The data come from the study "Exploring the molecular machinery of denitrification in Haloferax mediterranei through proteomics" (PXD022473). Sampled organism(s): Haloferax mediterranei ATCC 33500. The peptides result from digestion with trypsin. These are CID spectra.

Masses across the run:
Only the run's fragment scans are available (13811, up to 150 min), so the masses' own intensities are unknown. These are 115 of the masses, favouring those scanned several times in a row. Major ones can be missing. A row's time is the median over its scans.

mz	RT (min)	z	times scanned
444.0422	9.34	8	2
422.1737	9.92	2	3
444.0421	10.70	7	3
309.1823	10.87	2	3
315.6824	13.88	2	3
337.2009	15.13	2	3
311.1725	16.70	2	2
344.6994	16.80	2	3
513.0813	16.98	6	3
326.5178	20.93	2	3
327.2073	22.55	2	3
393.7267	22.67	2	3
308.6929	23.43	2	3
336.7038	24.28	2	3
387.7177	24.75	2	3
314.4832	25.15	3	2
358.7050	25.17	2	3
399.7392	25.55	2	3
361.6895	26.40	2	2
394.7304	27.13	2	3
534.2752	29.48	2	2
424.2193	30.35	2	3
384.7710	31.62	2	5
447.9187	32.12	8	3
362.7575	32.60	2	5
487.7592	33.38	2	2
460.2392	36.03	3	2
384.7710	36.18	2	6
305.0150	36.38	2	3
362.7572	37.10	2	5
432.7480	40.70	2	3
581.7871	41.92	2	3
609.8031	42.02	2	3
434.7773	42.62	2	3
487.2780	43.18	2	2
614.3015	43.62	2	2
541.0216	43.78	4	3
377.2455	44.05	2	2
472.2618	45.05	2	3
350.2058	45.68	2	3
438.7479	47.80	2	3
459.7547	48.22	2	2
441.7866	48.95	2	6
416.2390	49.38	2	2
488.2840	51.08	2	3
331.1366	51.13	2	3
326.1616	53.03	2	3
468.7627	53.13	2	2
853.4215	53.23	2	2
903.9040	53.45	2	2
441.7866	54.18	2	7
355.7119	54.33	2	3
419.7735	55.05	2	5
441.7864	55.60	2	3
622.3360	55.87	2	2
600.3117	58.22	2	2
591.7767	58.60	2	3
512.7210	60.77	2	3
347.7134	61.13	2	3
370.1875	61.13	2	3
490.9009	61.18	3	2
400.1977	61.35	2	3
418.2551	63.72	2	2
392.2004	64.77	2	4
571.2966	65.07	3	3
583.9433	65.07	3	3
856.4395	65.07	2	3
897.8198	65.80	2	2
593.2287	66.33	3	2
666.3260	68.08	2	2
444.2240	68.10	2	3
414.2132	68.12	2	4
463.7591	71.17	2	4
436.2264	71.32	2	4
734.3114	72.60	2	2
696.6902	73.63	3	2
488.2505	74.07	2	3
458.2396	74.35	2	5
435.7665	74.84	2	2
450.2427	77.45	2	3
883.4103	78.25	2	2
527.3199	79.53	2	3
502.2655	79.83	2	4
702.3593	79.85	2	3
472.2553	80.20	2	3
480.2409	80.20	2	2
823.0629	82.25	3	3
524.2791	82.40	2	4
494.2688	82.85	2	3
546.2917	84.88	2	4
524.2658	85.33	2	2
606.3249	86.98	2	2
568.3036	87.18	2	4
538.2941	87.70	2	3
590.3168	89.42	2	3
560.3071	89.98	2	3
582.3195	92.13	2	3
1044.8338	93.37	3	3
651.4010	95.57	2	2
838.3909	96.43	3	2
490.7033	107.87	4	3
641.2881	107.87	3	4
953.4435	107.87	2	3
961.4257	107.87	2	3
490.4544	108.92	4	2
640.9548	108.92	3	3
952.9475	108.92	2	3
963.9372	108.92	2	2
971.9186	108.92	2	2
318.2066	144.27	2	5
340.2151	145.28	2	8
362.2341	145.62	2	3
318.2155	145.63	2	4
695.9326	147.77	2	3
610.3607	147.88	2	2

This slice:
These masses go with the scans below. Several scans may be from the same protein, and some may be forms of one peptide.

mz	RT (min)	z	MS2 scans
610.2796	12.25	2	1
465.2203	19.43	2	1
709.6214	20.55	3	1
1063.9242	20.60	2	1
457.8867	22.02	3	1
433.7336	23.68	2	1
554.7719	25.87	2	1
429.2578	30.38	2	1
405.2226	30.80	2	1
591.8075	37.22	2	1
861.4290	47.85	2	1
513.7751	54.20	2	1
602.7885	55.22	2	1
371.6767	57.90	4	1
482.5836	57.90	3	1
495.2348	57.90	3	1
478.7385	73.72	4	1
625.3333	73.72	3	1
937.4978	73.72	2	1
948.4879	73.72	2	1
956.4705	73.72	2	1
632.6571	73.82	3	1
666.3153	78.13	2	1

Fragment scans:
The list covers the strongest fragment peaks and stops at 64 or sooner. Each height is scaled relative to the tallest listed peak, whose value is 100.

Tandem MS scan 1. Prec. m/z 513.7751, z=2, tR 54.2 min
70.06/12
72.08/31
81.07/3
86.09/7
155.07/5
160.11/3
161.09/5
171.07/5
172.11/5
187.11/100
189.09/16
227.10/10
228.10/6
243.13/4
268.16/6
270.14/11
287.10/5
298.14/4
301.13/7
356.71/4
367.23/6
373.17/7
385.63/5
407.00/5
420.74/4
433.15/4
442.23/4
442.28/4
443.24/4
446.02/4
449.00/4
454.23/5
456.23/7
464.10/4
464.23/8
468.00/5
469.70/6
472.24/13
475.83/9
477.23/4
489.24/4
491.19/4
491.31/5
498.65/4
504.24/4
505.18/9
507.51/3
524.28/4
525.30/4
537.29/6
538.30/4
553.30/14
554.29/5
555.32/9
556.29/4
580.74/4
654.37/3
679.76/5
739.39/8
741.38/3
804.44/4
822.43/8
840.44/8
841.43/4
Sequence: TSVPGIVGEPA
Match probability: 0.99
Close rivals: none
Annotated peaks: 70.06: imm. P; 72.08: imm. V; 86.09: imm. L/I; 161.09: a2; 171.07: b2-H2O; 187.11: y2; 189.09: b2; 227.10: int EP; 270.14: b3-H2O; 298.14: y3-H2O; 367.23: int VPGI; 373.17: y4; 442.23: b5; 454.23: y5-H2O; 472.24: y5; 553.30: int PGIVGE; 555.32: b6; 739.39: y8; 822.43: b9-H2O; 840.44: b9

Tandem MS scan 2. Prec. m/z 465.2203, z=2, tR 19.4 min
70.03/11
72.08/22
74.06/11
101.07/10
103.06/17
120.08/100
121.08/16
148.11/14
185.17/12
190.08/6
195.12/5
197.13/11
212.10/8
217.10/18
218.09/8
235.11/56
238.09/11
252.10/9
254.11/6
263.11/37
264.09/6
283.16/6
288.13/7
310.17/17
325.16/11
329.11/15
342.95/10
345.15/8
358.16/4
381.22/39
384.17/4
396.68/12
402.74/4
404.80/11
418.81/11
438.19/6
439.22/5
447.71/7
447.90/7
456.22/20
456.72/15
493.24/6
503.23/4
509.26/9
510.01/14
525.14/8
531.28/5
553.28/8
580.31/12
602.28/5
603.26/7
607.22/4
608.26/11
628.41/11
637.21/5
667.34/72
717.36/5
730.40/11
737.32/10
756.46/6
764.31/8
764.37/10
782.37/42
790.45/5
Sequence: FDSAQAYK
Match probability: 0.90
Close rivals: none
Annotated peaks: 120.08: imm. F; 235.11: a2; 263.11: b2; 381.22: y3; 580.31: y5; 667.34: y6; 782.37: y7

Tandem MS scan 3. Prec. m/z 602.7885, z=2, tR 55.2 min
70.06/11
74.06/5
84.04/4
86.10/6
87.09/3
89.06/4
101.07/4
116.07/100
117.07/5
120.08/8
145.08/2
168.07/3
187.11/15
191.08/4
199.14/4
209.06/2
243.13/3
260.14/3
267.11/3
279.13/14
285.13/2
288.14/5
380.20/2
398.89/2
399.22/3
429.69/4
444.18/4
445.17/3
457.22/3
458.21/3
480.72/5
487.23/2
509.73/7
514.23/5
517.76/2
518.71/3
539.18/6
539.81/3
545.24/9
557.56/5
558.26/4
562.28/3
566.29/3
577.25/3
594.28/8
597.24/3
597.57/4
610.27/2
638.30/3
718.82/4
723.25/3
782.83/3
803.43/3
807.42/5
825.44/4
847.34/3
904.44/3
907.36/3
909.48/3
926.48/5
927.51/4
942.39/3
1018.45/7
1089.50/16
Sequence: not identified

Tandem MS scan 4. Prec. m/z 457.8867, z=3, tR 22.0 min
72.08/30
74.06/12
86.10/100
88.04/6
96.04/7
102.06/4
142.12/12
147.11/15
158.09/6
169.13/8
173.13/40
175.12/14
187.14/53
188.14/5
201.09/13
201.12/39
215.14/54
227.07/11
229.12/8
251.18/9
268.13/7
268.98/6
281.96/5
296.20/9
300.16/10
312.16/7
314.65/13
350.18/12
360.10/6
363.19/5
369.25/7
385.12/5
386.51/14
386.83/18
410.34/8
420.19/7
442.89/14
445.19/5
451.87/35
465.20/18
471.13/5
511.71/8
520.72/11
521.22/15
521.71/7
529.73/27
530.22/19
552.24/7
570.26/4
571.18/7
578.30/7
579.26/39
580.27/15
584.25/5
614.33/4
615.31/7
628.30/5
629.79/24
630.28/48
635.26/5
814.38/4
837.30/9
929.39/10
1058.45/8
Sequence: LTVEDDAGHATSR
Match probability: 0.99
Close rivals: none
Annotated peaks: 72.08: imm. V; 74.06: imm. T; 86.10: imm. L/I; 158.09: y1-NH3; 173.13: int TV-CO; 175.12: y1; 187.14: a2; 201.12: int TV; 215.14: b2; 229.12: int VE; 296.20: b3-H2O; 350.18: y7²⁺; 360.10: int EDD; 363.19: y3; 386.51: y11³⁺; 420.19: y12³⁺; 445.19: int TVED; 465.20: y9²⁺; 520.72: y10-H2O²⁺; 521.22: y10-NH3²⁺; 529.73: y10²⁺; 570.26: y11-H2O²⁺; 579.26: y11²⁺; 629.79: y12²⁺; 814.38: y8; 1058.45: y10

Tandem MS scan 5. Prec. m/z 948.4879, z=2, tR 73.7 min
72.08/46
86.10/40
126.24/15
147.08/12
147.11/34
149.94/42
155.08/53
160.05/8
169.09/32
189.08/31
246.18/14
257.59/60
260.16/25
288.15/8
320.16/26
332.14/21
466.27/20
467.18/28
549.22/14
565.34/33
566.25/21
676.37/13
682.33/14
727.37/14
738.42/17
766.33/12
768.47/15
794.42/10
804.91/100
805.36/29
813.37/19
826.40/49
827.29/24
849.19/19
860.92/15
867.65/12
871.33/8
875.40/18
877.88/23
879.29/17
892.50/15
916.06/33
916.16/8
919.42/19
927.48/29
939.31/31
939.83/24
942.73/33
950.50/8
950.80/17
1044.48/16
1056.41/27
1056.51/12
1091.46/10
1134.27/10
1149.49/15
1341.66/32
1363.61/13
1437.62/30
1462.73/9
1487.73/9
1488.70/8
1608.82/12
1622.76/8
Sequence: TSVPGIVGEPAETAVGYVK + a sodium ion in place of a proton (+21.982 Da) (site open)
Match probability: 0.40
Close rivals: none
Annotated peaks: 72.08: imm. V; 86.10: imm. L/I; 147.11: y1; 246.18: y2; 260.16: a3; 320.16: int VGY; 466.27: y4; 565.34: y5; 804.91: y16²⁺; 1341.66: y13; 1487.73: b16; 1608.82: y16

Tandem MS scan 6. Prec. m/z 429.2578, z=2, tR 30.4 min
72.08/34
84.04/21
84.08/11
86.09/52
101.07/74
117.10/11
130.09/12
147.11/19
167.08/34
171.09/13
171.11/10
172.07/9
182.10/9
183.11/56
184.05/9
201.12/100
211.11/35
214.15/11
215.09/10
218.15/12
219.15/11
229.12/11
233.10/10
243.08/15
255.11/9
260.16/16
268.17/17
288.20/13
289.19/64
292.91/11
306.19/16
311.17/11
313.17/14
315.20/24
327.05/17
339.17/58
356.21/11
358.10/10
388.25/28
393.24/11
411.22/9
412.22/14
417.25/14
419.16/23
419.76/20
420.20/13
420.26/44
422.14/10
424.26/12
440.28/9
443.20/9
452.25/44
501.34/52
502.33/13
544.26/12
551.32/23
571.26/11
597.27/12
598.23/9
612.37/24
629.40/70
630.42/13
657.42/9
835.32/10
Sequence: EVQLVAAK
Match probability: 0.99
Close rivals: none
Annotated peaks: 72.08: imm. V; 84.04: imm. E-H2O; 86.09: imm. L/I; 101.07: imm. Q; 130.09: y1-NH3; 147.11: y1; 171.11: int VA; 201.12: a2; 211.11: b2-H2O; 218.15: y2; 229.12: b2; 289.19: y3; 315.20: y6²⁺; 339.17: b3-H2O; 388.25: y4; 420.26: parent-H2O²⁺; 452.25: b4-H2O; 501.34: y5; 551.32: b5-H2O; 612.37: y6-NH3; 629.40: y6

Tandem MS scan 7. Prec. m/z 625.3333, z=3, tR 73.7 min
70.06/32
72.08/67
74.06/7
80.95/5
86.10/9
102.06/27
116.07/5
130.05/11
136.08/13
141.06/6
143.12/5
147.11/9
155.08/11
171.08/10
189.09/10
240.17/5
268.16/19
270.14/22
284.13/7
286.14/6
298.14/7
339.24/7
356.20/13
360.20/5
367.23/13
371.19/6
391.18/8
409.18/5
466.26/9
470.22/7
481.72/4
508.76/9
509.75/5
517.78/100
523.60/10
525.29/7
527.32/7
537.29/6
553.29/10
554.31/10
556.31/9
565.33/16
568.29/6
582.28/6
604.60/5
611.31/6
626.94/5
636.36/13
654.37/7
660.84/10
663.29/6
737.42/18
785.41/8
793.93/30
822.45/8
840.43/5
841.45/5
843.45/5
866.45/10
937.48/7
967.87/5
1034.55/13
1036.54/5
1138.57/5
Relative to scan 1, this peptide measures about 847.44 Da heavier. Shared peaks include that scan's b2 and b9. Shifted by that mass: scan 1's y2 to 1034.55 (y10 here).
Sequence: TSVPGIVGEPAETAVGYVK
Match probability: 0.99
Close rivals: none
Annotated peaks: 70.06: imm. P; 72.08: imm. V; 86.10: imm. L/I; 136.08: imm. Y; 147.11: y1; 155.08: int PG; 171.08: b2-H2O; 189.09: b2; 270.14: b3-H2O; 286.14: int VGE; 360.20: y7-H2O²⁺; 367.23: int VPGI; 466.26: y4; 517.78: y10²⁺; 537.29: b6-H2O; 565.33: y5; 636.36: y6; 654.37: b7; 737.42: y7; 785.41: y16-NH3²⁺; 793.93: y16²⁺; 822.45: b9-H2O; 840.43: b9; 843.45: y17²⁺; 866.45: y8; 937.48: b10; 1034.55: y10

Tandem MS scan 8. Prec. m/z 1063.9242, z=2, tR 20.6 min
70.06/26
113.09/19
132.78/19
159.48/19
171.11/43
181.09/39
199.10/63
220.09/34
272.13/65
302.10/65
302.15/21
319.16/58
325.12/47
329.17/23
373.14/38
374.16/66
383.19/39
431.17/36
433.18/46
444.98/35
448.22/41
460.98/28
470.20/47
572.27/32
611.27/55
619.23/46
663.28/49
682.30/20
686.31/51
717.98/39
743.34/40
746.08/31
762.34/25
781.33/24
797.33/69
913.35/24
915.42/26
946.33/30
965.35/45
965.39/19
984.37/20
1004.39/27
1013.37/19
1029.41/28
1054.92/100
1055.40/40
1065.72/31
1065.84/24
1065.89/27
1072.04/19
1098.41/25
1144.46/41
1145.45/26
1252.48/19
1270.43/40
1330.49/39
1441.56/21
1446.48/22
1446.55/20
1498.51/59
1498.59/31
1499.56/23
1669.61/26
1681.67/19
Sequence: TPTTGGGGGGGGGDDADDAYESGR
Match probability: 0.90
Close rivals: none
Annotated peaks: 171.11: a2; 199.10: b2; 302.15: y3-NH3; 383.19: b4-H2O; 448.22: y4; 572.27: b7; 686.31: b9; 743.34: b10; 965.39: y9-H2O; 1004.39: y23-H2O²⁺; 1029.41: b14; 1054.92: parent-H2O²⁺; 1055.40: parent-NH3²⁺; 1098.41: y10; 1144.46: b15; 1252.48: y12-H2O; 1330.49: b17; 1441.56: y15; 1498.59: y16; 1669.61: y19

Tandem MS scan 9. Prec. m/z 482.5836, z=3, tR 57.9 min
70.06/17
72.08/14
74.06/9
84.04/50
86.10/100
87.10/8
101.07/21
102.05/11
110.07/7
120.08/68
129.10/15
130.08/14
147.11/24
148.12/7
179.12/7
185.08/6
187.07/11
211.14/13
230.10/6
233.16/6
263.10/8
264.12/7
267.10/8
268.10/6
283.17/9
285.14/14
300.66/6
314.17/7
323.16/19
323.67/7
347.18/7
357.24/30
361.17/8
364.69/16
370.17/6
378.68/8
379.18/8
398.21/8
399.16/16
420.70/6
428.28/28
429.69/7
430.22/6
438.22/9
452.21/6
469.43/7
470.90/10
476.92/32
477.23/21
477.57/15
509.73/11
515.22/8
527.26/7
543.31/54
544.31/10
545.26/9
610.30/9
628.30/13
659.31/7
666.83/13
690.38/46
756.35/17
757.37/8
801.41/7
Sequence: LFHETQFDAPLK
Match probability: 0.99
Close rivals: none
Annotated peaks: 70.06: imm. P; 74.06: y1²⁺; 84.04: imm. E-H2O; 86.10: imm. L/I; 87.10: imm. L/I+i; 101.07: imm. Q; 102.05: imm. E; 110.07: imm. H; 120.08: imm. F; 129.10: y1-H2O; 130.08: y1-NH3; 147.11: y1; 211.14: int PL; 233.16: a2; 263.10: int FD; 357.24: y3; 370.17: b6-NH3²⁺; 378.68: b6²⁺; 398.21: b3; 428.28: y4; 452.21: b7²⁺; 476.92: parent-NH3³⁺; 509.73: b8²⁺; 527.26: b4; 543.31: y5; 545.26: b9²⁺; 610.30: b5-H2O; 628.30: b5; 666.83: y11²⁺; 690.38: y6; 756.35: b6; 801.41: y7-NH3

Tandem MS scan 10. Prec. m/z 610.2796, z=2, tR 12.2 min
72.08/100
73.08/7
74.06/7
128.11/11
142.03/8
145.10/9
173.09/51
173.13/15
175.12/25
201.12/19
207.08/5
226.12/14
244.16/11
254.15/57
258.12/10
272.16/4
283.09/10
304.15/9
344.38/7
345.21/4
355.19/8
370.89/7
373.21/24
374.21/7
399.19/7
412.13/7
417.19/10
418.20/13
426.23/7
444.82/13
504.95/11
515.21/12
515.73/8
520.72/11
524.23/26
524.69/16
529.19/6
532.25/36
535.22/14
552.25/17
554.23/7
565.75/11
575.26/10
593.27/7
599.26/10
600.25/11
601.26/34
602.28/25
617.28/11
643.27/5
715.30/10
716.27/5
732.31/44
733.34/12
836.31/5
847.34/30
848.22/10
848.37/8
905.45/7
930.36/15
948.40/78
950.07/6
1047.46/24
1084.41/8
Sequence: ATVTDEANNER
Match probability: 0.99
Close rivals: none
Annotated peaks: 72.08: imm. V; 145.10: a2; 173.09: b2; 173.13: int TV-CO; 175.12: y1; 201.12: int TV; 254.15: b3-H2O; 272.16: b3; 345.21: a4; 355.19: b4-H2O; 373.21: b4; 418.20: y3; 515.21: y4-NH3; 515.73: y9-NH3²⁺; 524.23: y9²⁺; 532.25: y4; 565.75: y10-H2O²⁺; 599.26: b6-H2O; 617.28: b6; 715.30: y6-NH3; 847.34: y7; 948.40: y8; 1047.46: y9

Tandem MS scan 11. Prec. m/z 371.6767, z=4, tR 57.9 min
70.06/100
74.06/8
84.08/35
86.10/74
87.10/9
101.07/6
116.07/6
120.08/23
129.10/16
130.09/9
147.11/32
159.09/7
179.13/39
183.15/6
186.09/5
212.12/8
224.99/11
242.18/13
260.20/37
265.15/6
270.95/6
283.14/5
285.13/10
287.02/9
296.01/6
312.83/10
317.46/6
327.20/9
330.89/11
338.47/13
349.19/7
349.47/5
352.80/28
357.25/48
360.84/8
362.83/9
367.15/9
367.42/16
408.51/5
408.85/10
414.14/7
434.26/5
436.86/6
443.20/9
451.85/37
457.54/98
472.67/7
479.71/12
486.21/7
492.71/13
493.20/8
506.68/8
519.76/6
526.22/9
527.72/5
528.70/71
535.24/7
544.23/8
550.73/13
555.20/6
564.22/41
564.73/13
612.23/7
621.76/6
Sequence: LFHETQFDAPLK plus a calcium ion in place of two protons (+37.947 Da), site not determined
Match probability: 0.35
Close rivals: none
Annotated peaks: 70.06: imm. P; 84.08: imm. K-NH3; 86.10: imm. L/I; 120.08: imm. F; 129.10: y1-H2O; 130.09: y1-NH3; 147.11: y1; 179.13: y3²⁺; 242.18: y2-H2O; 260.20: y2; 285.13: int FH; 357.25: y3; 367.42: parent-NH3⁴⁺; 408.51: y10³⁺; 457.54: y11³⁺; 528.70: b8²⁺; 564.22: b9²⁺

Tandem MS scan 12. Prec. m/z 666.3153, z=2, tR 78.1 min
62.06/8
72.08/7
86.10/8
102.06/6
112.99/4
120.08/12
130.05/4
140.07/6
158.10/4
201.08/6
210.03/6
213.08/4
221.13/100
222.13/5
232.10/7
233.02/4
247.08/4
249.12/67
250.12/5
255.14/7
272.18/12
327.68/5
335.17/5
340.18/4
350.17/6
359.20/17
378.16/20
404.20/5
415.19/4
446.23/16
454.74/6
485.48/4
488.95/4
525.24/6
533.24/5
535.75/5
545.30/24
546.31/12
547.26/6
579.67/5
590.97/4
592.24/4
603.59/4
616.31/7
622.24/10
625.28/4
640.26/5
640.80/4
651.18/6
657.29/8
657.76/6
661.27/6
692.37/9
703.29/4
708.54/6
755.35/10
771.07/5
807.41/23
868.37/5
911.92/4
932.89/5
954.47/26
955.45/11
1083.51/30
Sequence: TFEFDFVSSPR
Match probability: 0.99
Close rivals: none
Annotated peaks: 120.08: imm. F; 221.13: a2; 249.12: b2; 255.14: y2-NH3; 272.18: y2; 350.17: a3; 359.20: y3; 378.16: b3; 404.20: y7²⁺; 446.23: y4; 525.24: b4; 545.30: y5; 622.24: b5-H2O; 640.26: b5; 692.37: y6; 807.41: y7; 954.47: y8; 1083.51: y9

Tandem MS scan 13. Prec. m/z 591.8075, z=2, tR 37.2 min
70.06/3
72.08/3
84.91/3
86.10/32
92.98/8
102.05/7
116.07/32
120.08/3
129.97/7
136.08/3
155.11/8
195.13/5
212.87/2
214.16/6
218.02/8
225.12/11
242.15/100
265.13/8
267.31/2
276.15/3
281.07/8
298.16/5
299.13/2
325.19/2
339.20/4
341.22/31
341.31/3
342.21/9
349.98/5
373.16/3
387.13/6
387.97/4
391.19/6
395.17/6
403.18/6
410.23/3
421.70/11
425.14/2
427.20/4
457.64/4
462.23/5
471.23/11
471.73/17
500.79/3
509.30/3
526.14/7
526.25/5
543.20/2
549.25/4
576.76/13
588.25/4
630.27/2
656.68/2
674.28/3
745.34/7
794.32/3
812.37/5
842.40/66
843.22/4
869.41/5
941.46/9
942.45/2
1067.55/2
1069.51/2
Sequence: IQVPASARDEP
Match probability: 0.99
Close rivals: none
Annotated peaks: 70.06: imm. P; 72.08: imm. V; 86.10: imm. L/I; 102.05: imm. E; 116.07: y1; 214.16: a2; 225.12: b2-NH3; 242.15: b2; 341.22: b3; 421.70: y8²⁺; 462.23: y9-H2O²⁺; 471.23: y9²⁺; 509.30: b5; 526.25: y10-H2O²⁺; 745.34: y7; 842.40: y8; 941.46: y9; 1067.55: b10; 1069.51: y10

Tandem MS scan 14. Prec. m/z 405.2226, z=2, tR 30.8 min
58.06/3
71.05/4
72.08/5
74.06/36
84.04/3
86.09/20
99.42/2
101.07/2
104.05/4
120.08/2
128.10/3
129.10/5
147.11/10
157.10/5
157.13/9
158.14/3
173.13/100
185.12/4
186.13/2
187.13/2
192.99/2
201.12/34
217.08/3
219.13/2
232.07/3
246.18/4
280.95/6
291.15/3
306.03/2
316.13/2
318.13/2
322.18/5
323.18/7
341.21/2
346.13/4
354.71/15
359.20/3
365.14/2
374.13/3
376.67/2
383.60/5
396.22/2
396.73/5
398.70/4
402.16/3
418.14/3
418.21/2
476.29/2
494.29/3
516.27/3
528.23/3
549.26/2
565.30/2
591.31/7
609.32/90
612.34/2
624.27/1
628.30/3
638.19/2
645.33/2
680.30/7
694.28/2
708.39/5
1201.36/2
Sequence: TVDTFVK
Match probability: 0.85
Close rivals: none
Annotated peaks: 72.08: imm. V; 74.06: a1; 120.08: imm. F; 147.11: y1; 173.13: a2; 201.12: b2; 217.08: int DT; 246.18: y2; 396.22: parent-H2O²⁺; 476.29: y4-H2O; 591.31: y5-H2O; 609.32: y5; 645.33: b6-H2O; 708.39: y6

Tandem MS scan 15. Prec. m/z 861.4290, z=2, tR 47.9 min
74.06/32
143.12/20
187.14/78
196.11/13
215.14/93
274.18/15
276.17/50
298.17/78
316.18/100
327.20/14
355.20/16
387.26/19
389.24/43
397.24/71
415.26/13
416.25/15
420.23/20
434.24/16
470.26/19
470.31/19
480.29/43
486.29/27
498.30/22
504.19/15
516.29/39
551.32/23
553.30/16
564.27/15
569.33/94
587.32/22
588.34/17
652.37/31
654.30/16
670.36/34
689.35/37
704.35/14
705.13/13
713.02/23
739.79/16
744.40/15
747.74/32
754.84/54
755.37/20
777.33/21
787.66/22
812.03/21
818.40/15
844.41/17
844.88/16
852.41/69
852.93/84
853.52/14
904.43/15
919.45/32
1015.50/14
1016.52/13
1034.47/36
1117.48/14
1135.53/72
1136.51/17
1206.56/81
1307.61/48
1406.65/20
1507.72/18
Sequence: TLTVTATDTEGNELTR
Match probability: 0.99
Close rivals: none
Annotated peaks: 74.06: a1; 187.14: a2; 215.14: b2; 276.17: y2; 298.17: b3-H2O; 316.18: b3; 387.26: a4; 389.24: y3; 397.24: b4-H2O; 415.26: b4; 498.30: b5-H2O; 569.33: b6-H2O; 654.30: y12²⁺; 689.35: y6; 818.40: y7; 852.41: parent-H2O²⁺; 852.93: parent-NH3²⁺; 919.45: y8; 1015.50: b10-H2O; 1034.47: y9; 1135.53: y10; 1206.56: y11; 1307.61: y12; 1406.65: y13; 1507.72: y14

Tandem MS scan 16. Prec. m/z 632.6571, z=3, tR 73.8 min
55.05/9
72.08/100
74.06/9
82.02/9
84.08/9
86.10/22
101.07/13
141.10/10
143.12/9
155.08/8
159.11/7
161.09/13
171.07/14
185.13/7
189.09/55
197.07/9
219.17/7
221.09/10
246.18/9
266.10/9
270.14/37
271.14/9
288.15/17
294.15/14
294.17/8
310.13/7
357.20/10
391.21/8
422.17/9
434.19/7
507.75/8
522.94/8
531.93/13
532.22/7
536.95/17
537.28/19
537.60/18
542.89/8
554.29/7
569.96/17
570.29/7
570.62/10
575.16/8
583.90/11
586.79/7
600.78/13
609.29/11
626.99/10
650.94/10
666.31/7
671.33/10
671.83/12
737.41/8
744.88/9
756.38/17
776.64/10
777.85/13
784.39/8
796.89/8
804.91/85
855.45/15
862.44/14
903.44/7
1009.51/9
Sequence: TSVPGIVGEPAETAVGYVK with a sodium ion in place of a proton (+21.982 Da); the site is not settled
Match probability: 0.40
Close rivals: none
Annotated peaks: 72.08: imm. V; 86.10: imm. L/I; 155.08: int PG; 161.09: a2; 189.09: b2; 221.09: int GY; 246.18: y2; 270.14: b3-H2O; 288.15: b3; 569.96: y17³⁺; 626.99: parent-NH3³⁺; 671.33: y13²⁺; 671.83: y13²⁺+i; 737.41: y7; 756.38: y15²⁺; 804.91: y16²⁺

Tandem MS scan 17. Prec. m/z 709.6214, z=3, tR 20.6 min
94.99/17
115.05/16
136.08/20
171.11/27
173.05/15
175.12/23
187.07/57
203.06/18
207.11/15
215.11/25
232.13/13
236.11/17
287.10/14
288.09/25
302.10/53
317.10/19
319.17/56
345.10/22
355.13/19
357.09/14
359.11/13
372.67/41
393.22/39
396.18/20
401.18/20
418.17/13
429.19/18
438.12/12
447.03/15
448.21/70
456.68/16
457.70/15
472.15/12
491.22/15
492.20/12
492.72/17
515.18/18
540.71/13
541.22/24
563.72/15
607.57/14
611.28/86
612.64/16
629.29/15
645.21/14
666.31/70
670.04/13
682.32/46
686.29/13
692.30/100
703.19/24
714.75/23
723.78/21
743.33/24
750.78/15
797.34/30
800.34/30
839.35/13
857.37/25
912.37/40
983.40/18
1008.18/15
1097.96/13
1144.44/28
Same neutral mass as scan 8, in a different charge state and at about the same time. The peaks in common include that scan's b10, b15 and y4.
Sequence: TPTTGGGGGGGGGDDADDAYESGR
Match probability: 0.99
Close rivals: none
Annotated peaks: 136.08: imm. Y; 171.11: a2; 175.12: y1; 215.11: y2-NH3; 287.10: int GGGD; 302.10: int DDA; 319.17: y3; 345.10: int GGDD; 448.21: y4; 492.20: y9²⁺; 540.71: y10-H2O²⁺; 611.28: y5; 629.29: b8; 682.32: y6; 743.33: b10; 797.34: y7; 800.34: b11; 839.35: b12-H2O; 857.37: b12; 912.37: y8; 983.40: y9; 1144.44: b15

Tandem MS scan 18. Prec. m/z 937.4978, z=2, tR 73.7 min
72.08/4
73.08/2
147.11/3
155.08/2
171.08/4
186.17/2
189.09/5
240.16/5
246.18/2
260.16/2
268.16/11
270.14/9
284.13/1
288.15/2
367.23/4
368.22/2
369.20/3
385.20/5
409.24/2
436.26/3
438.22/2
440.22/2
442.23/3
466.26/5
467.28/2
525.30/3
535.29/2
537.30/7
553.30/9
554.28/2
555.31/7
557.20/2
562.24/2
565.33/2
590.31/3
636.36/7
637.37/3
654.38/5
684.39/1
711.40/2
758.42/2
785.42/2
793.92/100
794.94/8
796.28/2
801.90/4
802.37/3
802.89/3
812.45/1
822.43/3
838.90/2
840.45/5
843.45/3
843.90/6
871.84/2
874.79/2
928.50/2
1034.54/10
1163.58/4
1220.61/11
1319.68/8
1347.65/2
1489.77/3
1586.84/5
The same neutral mass as scan 7, in a different charge state and at about the same time. Shared peaks include scan 7's b9, y1, y4, y5, y6, y10, y16²⁺ and y17²⁺.
Sequence: TSVPGIVGEPAETAVGYVK
Match probability: 0.99
Close rivals: none
Annotated peaks: 72.08: imm. V; 147.11: y1; 155.08: int PG; 171.08: b2-H2O; 189.09: b2; 246.18: y2; 260.16: a3; 268.16: int PGI; 270.14: b3-H2O; 288.15: b3; 367.23: int VPGI; 385.20: b4; 409.24: y3; 442.23: b5; 466.26: y4; 537.30: b6-H2O; 553.30: int PGIVGE; 555.31: b6; 565.33: y5; 636.36: y6; 654.38: b7; 711.40: b8; 785.42: y16-NH3²⁺; 793.92: y16²⁺; 822.43: b9-H2O; 840.45: b9; 843.45: y17²⁺; 928.50: parent-H2O²⁺; 1034.54: y10; 1163.58: y11; 1220.61: y12; 1319.68: y13; 1489.77: y15; 1586.84: y16

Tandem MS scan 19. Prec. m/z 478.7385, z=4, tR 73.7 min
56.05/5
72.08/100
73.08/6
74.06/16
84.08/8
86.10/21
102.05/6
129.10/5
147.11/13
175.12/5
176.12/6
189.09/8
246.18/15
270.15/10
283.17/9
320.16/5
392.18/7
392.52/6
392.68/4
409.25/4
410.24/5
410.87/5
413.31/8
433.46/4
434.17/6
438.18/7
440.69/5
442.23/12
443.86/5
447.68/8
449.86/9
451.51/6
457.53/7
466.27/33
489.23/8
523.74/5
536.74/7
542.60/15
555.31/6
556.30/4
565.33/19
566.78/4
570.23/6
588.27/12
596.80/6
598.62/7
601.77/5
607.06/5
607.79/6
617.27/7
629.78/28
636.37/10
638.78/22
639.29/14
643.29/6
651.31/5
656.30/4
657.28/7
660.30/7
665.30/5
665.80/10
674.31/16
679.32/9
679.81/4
Relative to scan 18, this peptide measures about 37.94 Da heavier. Shared peaks include scan 18's b2, b5, b6, y2, y4 and y5.
Sequence: TSVPGIVGEPAETAVGYVK with a calcium ion in place of two protons (+37.947 Da); the site is not settled
Match probability: 0.90
Close rivals: none
Annotated peaks: 72.08: imm. V; 74.06: y1²⁺; 84.08: imm. K-NH3; 86.10: imm. L/I; 129.10: y1-H2O; 189.09: b2; 246.18: y2; 270.15: b3-H2O; 283.17: y5²⁺; 320.16: int VGY; 409.25: y3; 442.23: b5; 466.27: y4; 536.74: y10²⁺; 555.31: b6; 565.33: y5; 629.78: y12²⁺; 636.37: y6; 679.32: y13²⁺

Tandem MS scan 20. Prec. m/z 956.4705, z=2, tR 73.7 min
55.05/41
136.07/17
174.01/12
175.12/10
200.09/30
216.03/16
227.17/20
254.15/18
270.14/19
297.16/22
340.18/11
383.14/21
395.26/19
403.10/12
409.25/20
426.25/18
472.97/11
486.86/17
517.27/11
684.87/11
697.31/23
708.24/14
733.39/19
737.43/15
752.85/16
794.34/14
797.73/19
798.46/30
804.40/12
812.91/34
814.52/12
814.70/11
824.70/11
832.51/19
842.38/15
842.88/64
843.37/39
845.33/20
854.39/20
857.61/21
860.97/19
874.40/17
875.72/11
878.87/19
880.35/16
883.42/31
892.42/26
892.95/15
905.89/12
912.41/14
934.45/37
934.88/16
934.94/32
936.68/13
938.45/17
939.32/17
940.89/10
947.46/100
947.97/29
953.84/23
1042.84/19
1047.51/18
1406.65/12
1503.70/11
Sequence: none found

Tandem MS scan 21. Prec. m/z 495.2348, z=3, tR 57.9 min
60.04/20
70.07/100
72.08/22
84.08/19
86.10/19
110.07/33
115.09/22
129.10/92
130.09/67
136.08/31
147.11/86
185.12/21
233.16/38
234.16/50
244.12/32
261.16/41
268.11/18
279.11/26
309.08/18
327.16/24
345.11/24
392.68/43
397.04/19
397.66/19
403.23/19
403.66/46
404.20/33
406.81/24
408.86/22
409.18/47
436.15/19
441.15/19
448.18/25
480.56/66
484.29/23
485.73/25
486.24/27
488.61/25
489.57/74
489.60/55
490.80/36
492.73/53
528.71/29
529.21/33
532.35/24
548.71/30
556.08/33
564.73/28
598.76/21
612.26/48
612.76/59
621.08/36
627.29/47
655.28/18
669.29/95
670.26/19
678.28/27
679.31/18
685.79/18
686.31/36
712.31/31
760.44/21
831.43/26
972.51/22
Against scan 9, this peptide measures about 37.95 Da heavier. Moved by the same mass, divided by the ion's charge: that scan's b6²⁺ to 397.66, b8²⁺ to 528.71, y11²⁺ to 685.79.
Sequence: LFHETQFDAPLK with a calcium ion in place of two protons (+37.947 Da) (unlocalised)
Match probability: 0.90
Close rivals: none
Annotated peaks: 70.07: imm. P; 84.08: imm. K-NH3; 86.10: imm. L/I; 110.07: imm. H; 129.10: y1-H2O; 130.09: y1-NH3; 233.16: a2; 261.16: b2; 397.66: b6²⁺; 489.57: parent-NH3³⁺; 528.71: b8²⁺; 529.21: b8²⁺+i; 612.26: y10²⁺; 612.76: b10²⁺; 669.29: b11²⁺; 685.79: y11²⁺

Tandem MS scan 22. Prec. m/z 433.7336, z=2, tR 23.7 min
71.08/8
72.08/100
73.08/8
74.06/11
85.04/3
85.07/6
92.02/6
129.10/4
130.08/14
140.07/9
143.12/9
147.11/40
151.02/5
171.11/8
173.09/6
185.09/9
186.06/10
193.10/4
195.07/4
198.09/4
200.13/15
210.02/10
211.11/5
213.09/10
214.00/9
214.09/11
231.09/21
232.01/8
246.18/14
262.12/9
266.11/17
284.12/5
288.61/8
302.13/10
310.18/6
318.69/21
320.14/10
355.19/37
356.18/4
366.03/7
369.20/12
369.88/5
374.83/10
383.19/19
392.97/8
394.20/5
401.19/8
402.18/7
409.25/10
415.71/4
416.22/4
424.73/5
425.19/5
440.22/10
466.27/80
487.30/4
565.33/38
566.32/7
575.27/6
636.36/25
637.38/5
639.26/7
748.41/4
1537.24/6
Relative to scan 7, this peptide measures about 1007.53 Da lighter. Shared peaks include scan 7's y1, y4, y5 and y6.
Sequence: ETAVGYVK
Match probability: 0.99
Close rivals: none
Annotated peaks: 72.08: imm. V; 74.06: imm. T; 129.10: y1-H2O; 130.08: y1-NH3; 147.11: y1; 213.09: b2-H2O; 231.09: b2; 246.18: y2; 284.12: b3-H2O; 302.13: b3; 310.18: y6-NH3²⁺; 318.69: y6²⁺; 383.19: b4-H2O; 401.19: b4; 409.25: y3; 424.73: parent-H2O²⁺; 440.22: b5-H2O; 466.27: y4; 565.33: y5; 636.36: y6

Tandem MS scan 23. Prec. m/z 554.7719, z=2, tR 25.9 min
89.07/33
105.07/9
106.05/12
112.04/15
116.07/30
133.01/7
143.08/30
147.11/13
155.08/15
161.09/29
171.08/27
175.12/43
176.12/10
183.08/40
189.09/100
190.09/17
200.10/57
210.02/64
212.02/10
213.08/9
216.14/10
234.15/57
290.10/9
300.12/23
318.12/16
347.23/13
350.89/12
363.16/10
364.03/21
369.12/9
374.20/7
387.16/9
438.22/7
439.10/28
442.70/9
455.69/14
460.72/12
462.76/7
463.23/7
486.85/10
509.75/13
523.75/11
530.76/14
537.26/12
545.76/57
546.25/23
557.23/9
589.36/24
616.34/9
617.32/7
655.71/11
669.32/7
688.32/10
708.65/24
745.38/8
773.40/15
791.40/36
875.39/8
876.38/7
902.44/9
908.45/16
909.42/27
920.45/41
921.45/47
Sequence: STESDELISK
Match probability: 0.99
Close rivals: none
Annotated peaks: 147.11: y1; 161.09: a2; 171.08: b2-H2O; 189.09: b2; 216.14: y2-H2O; 234.15: y2; 300.12: b3-H2O; 318.12: b3; 347.23: y3; 387.16: b4-H2O; 460.72: y8²⁺; 545.76: parent-H2O²⁺; 546.25: parent-NH3²⁺; 589.36: y5; 773.40: y7-H2O; 791.40: y7; 875.39: b8; 902.44: y8-H2O; 920.45: y8; 921.45: y8+i

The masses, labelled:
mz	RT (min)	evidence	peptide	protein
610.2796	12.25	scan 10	ATVTDEANNER	Uncharacterized protein (I3R6P9)
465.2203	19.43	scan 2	FDSAQAYK	Uncharacterized protein (I3R6P9)
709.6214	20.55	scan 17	TPTTGGGGGGGGGDDADDAYESGR	Uncharacterized protein (I3R6P9)
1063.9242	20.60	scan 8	TPTTGGGGGGGGGDDADDAYESGR	Uncharacterized protein (I3R6P9)
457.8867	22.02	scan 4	LTVEDDAGHATSR	Uncharacterized protein (I3R6P9)
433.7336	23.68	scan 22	ETAVGYVK	Uncharacterized protein (I3R6P9)
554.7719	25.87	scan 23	STESDELISK	Uncharacterized protein (I3R6P9)
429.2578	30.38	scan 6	EVQLVAAK	Uncharacterized protein (I3R6P9)
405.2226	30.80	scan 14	TVDTFVK	Uncharacterized protein (I3R6P9)
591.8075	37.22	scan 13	IQVPASARDEP	Uncharacterized protein (I3R6P9)
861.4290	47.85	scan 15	TLTVTATDTEGNELTR	Uncharacterized protein (I3R6P9)
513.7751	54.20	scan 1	TSVPGIVGEPA	Uncharacterized protein (I3R6P9)
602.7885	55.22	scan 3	unlabelled	-
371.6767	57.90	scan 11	LFHETQFDAPLK with a calcium ion in place of two protons (+37.947 Da); the site is not settled (only a guess)	Uncharacterized protein (I3R6P9), if the peptide is right
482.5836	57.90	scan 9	LFHETQFDAPLK	Uncharacterized protein (I3R6P9)
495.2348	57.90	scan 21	LFHETQFDAPLK with a calcium ion in place of two protons (+37.947 Da) (unlocalised)	Uncharacterized protein (I3R6P9)
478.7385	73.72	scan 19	TSVPGIVGEPAETAVGYVK with a calcium ion in place of two protons (+37.947 Da); the site is not settled	Uncharacterized protein (I3R6P9)
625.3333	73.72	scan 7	TSVPGIVGEPAETAVGYVK	Uncharacterized protein (I3R6P9)
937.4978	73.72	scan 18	TSVPGIVGEPAETAVGYVK	Uncharacterized protein (I3R6P9)
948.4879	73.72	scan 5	TSVPGIVGEPAETAVGYVK, carrying a sodium ion in place of a proton (+21.982 Da) at an undetermined site (only a guess)	Uncharacterized protein (I3R6P9), if the peptide is right
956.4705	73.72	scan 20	unlabelled	-
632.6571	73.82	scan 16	TSVPGIVGEPAETAVGYVK, carrying a sodium ion in place of a proton (+21.982 Da) at an undetermined site (only a guess)	Uncharacterized protein (I3R6P9), if the peptide is right
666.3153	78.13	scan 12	TFEFDFVSSPR	Uncharacterized protein (I3R6P9)

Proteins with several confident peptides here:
- Scans 1, 2, 4, 6, 7, 8, 9, 10, 12, 13, 14, 15, 17, 18, 19, 21, 22 and 23: 14 peptides of Uncharacterized protein (HFX_2220, I3R6P9). These scans cover residues 84-91, 94-100, 139-146, 582-591, 770-796, 875-887, 1079-1089, 2022-2057 and 2083-2112 of its 2245 residues. Scans 5, 11 and 16 may belong here too.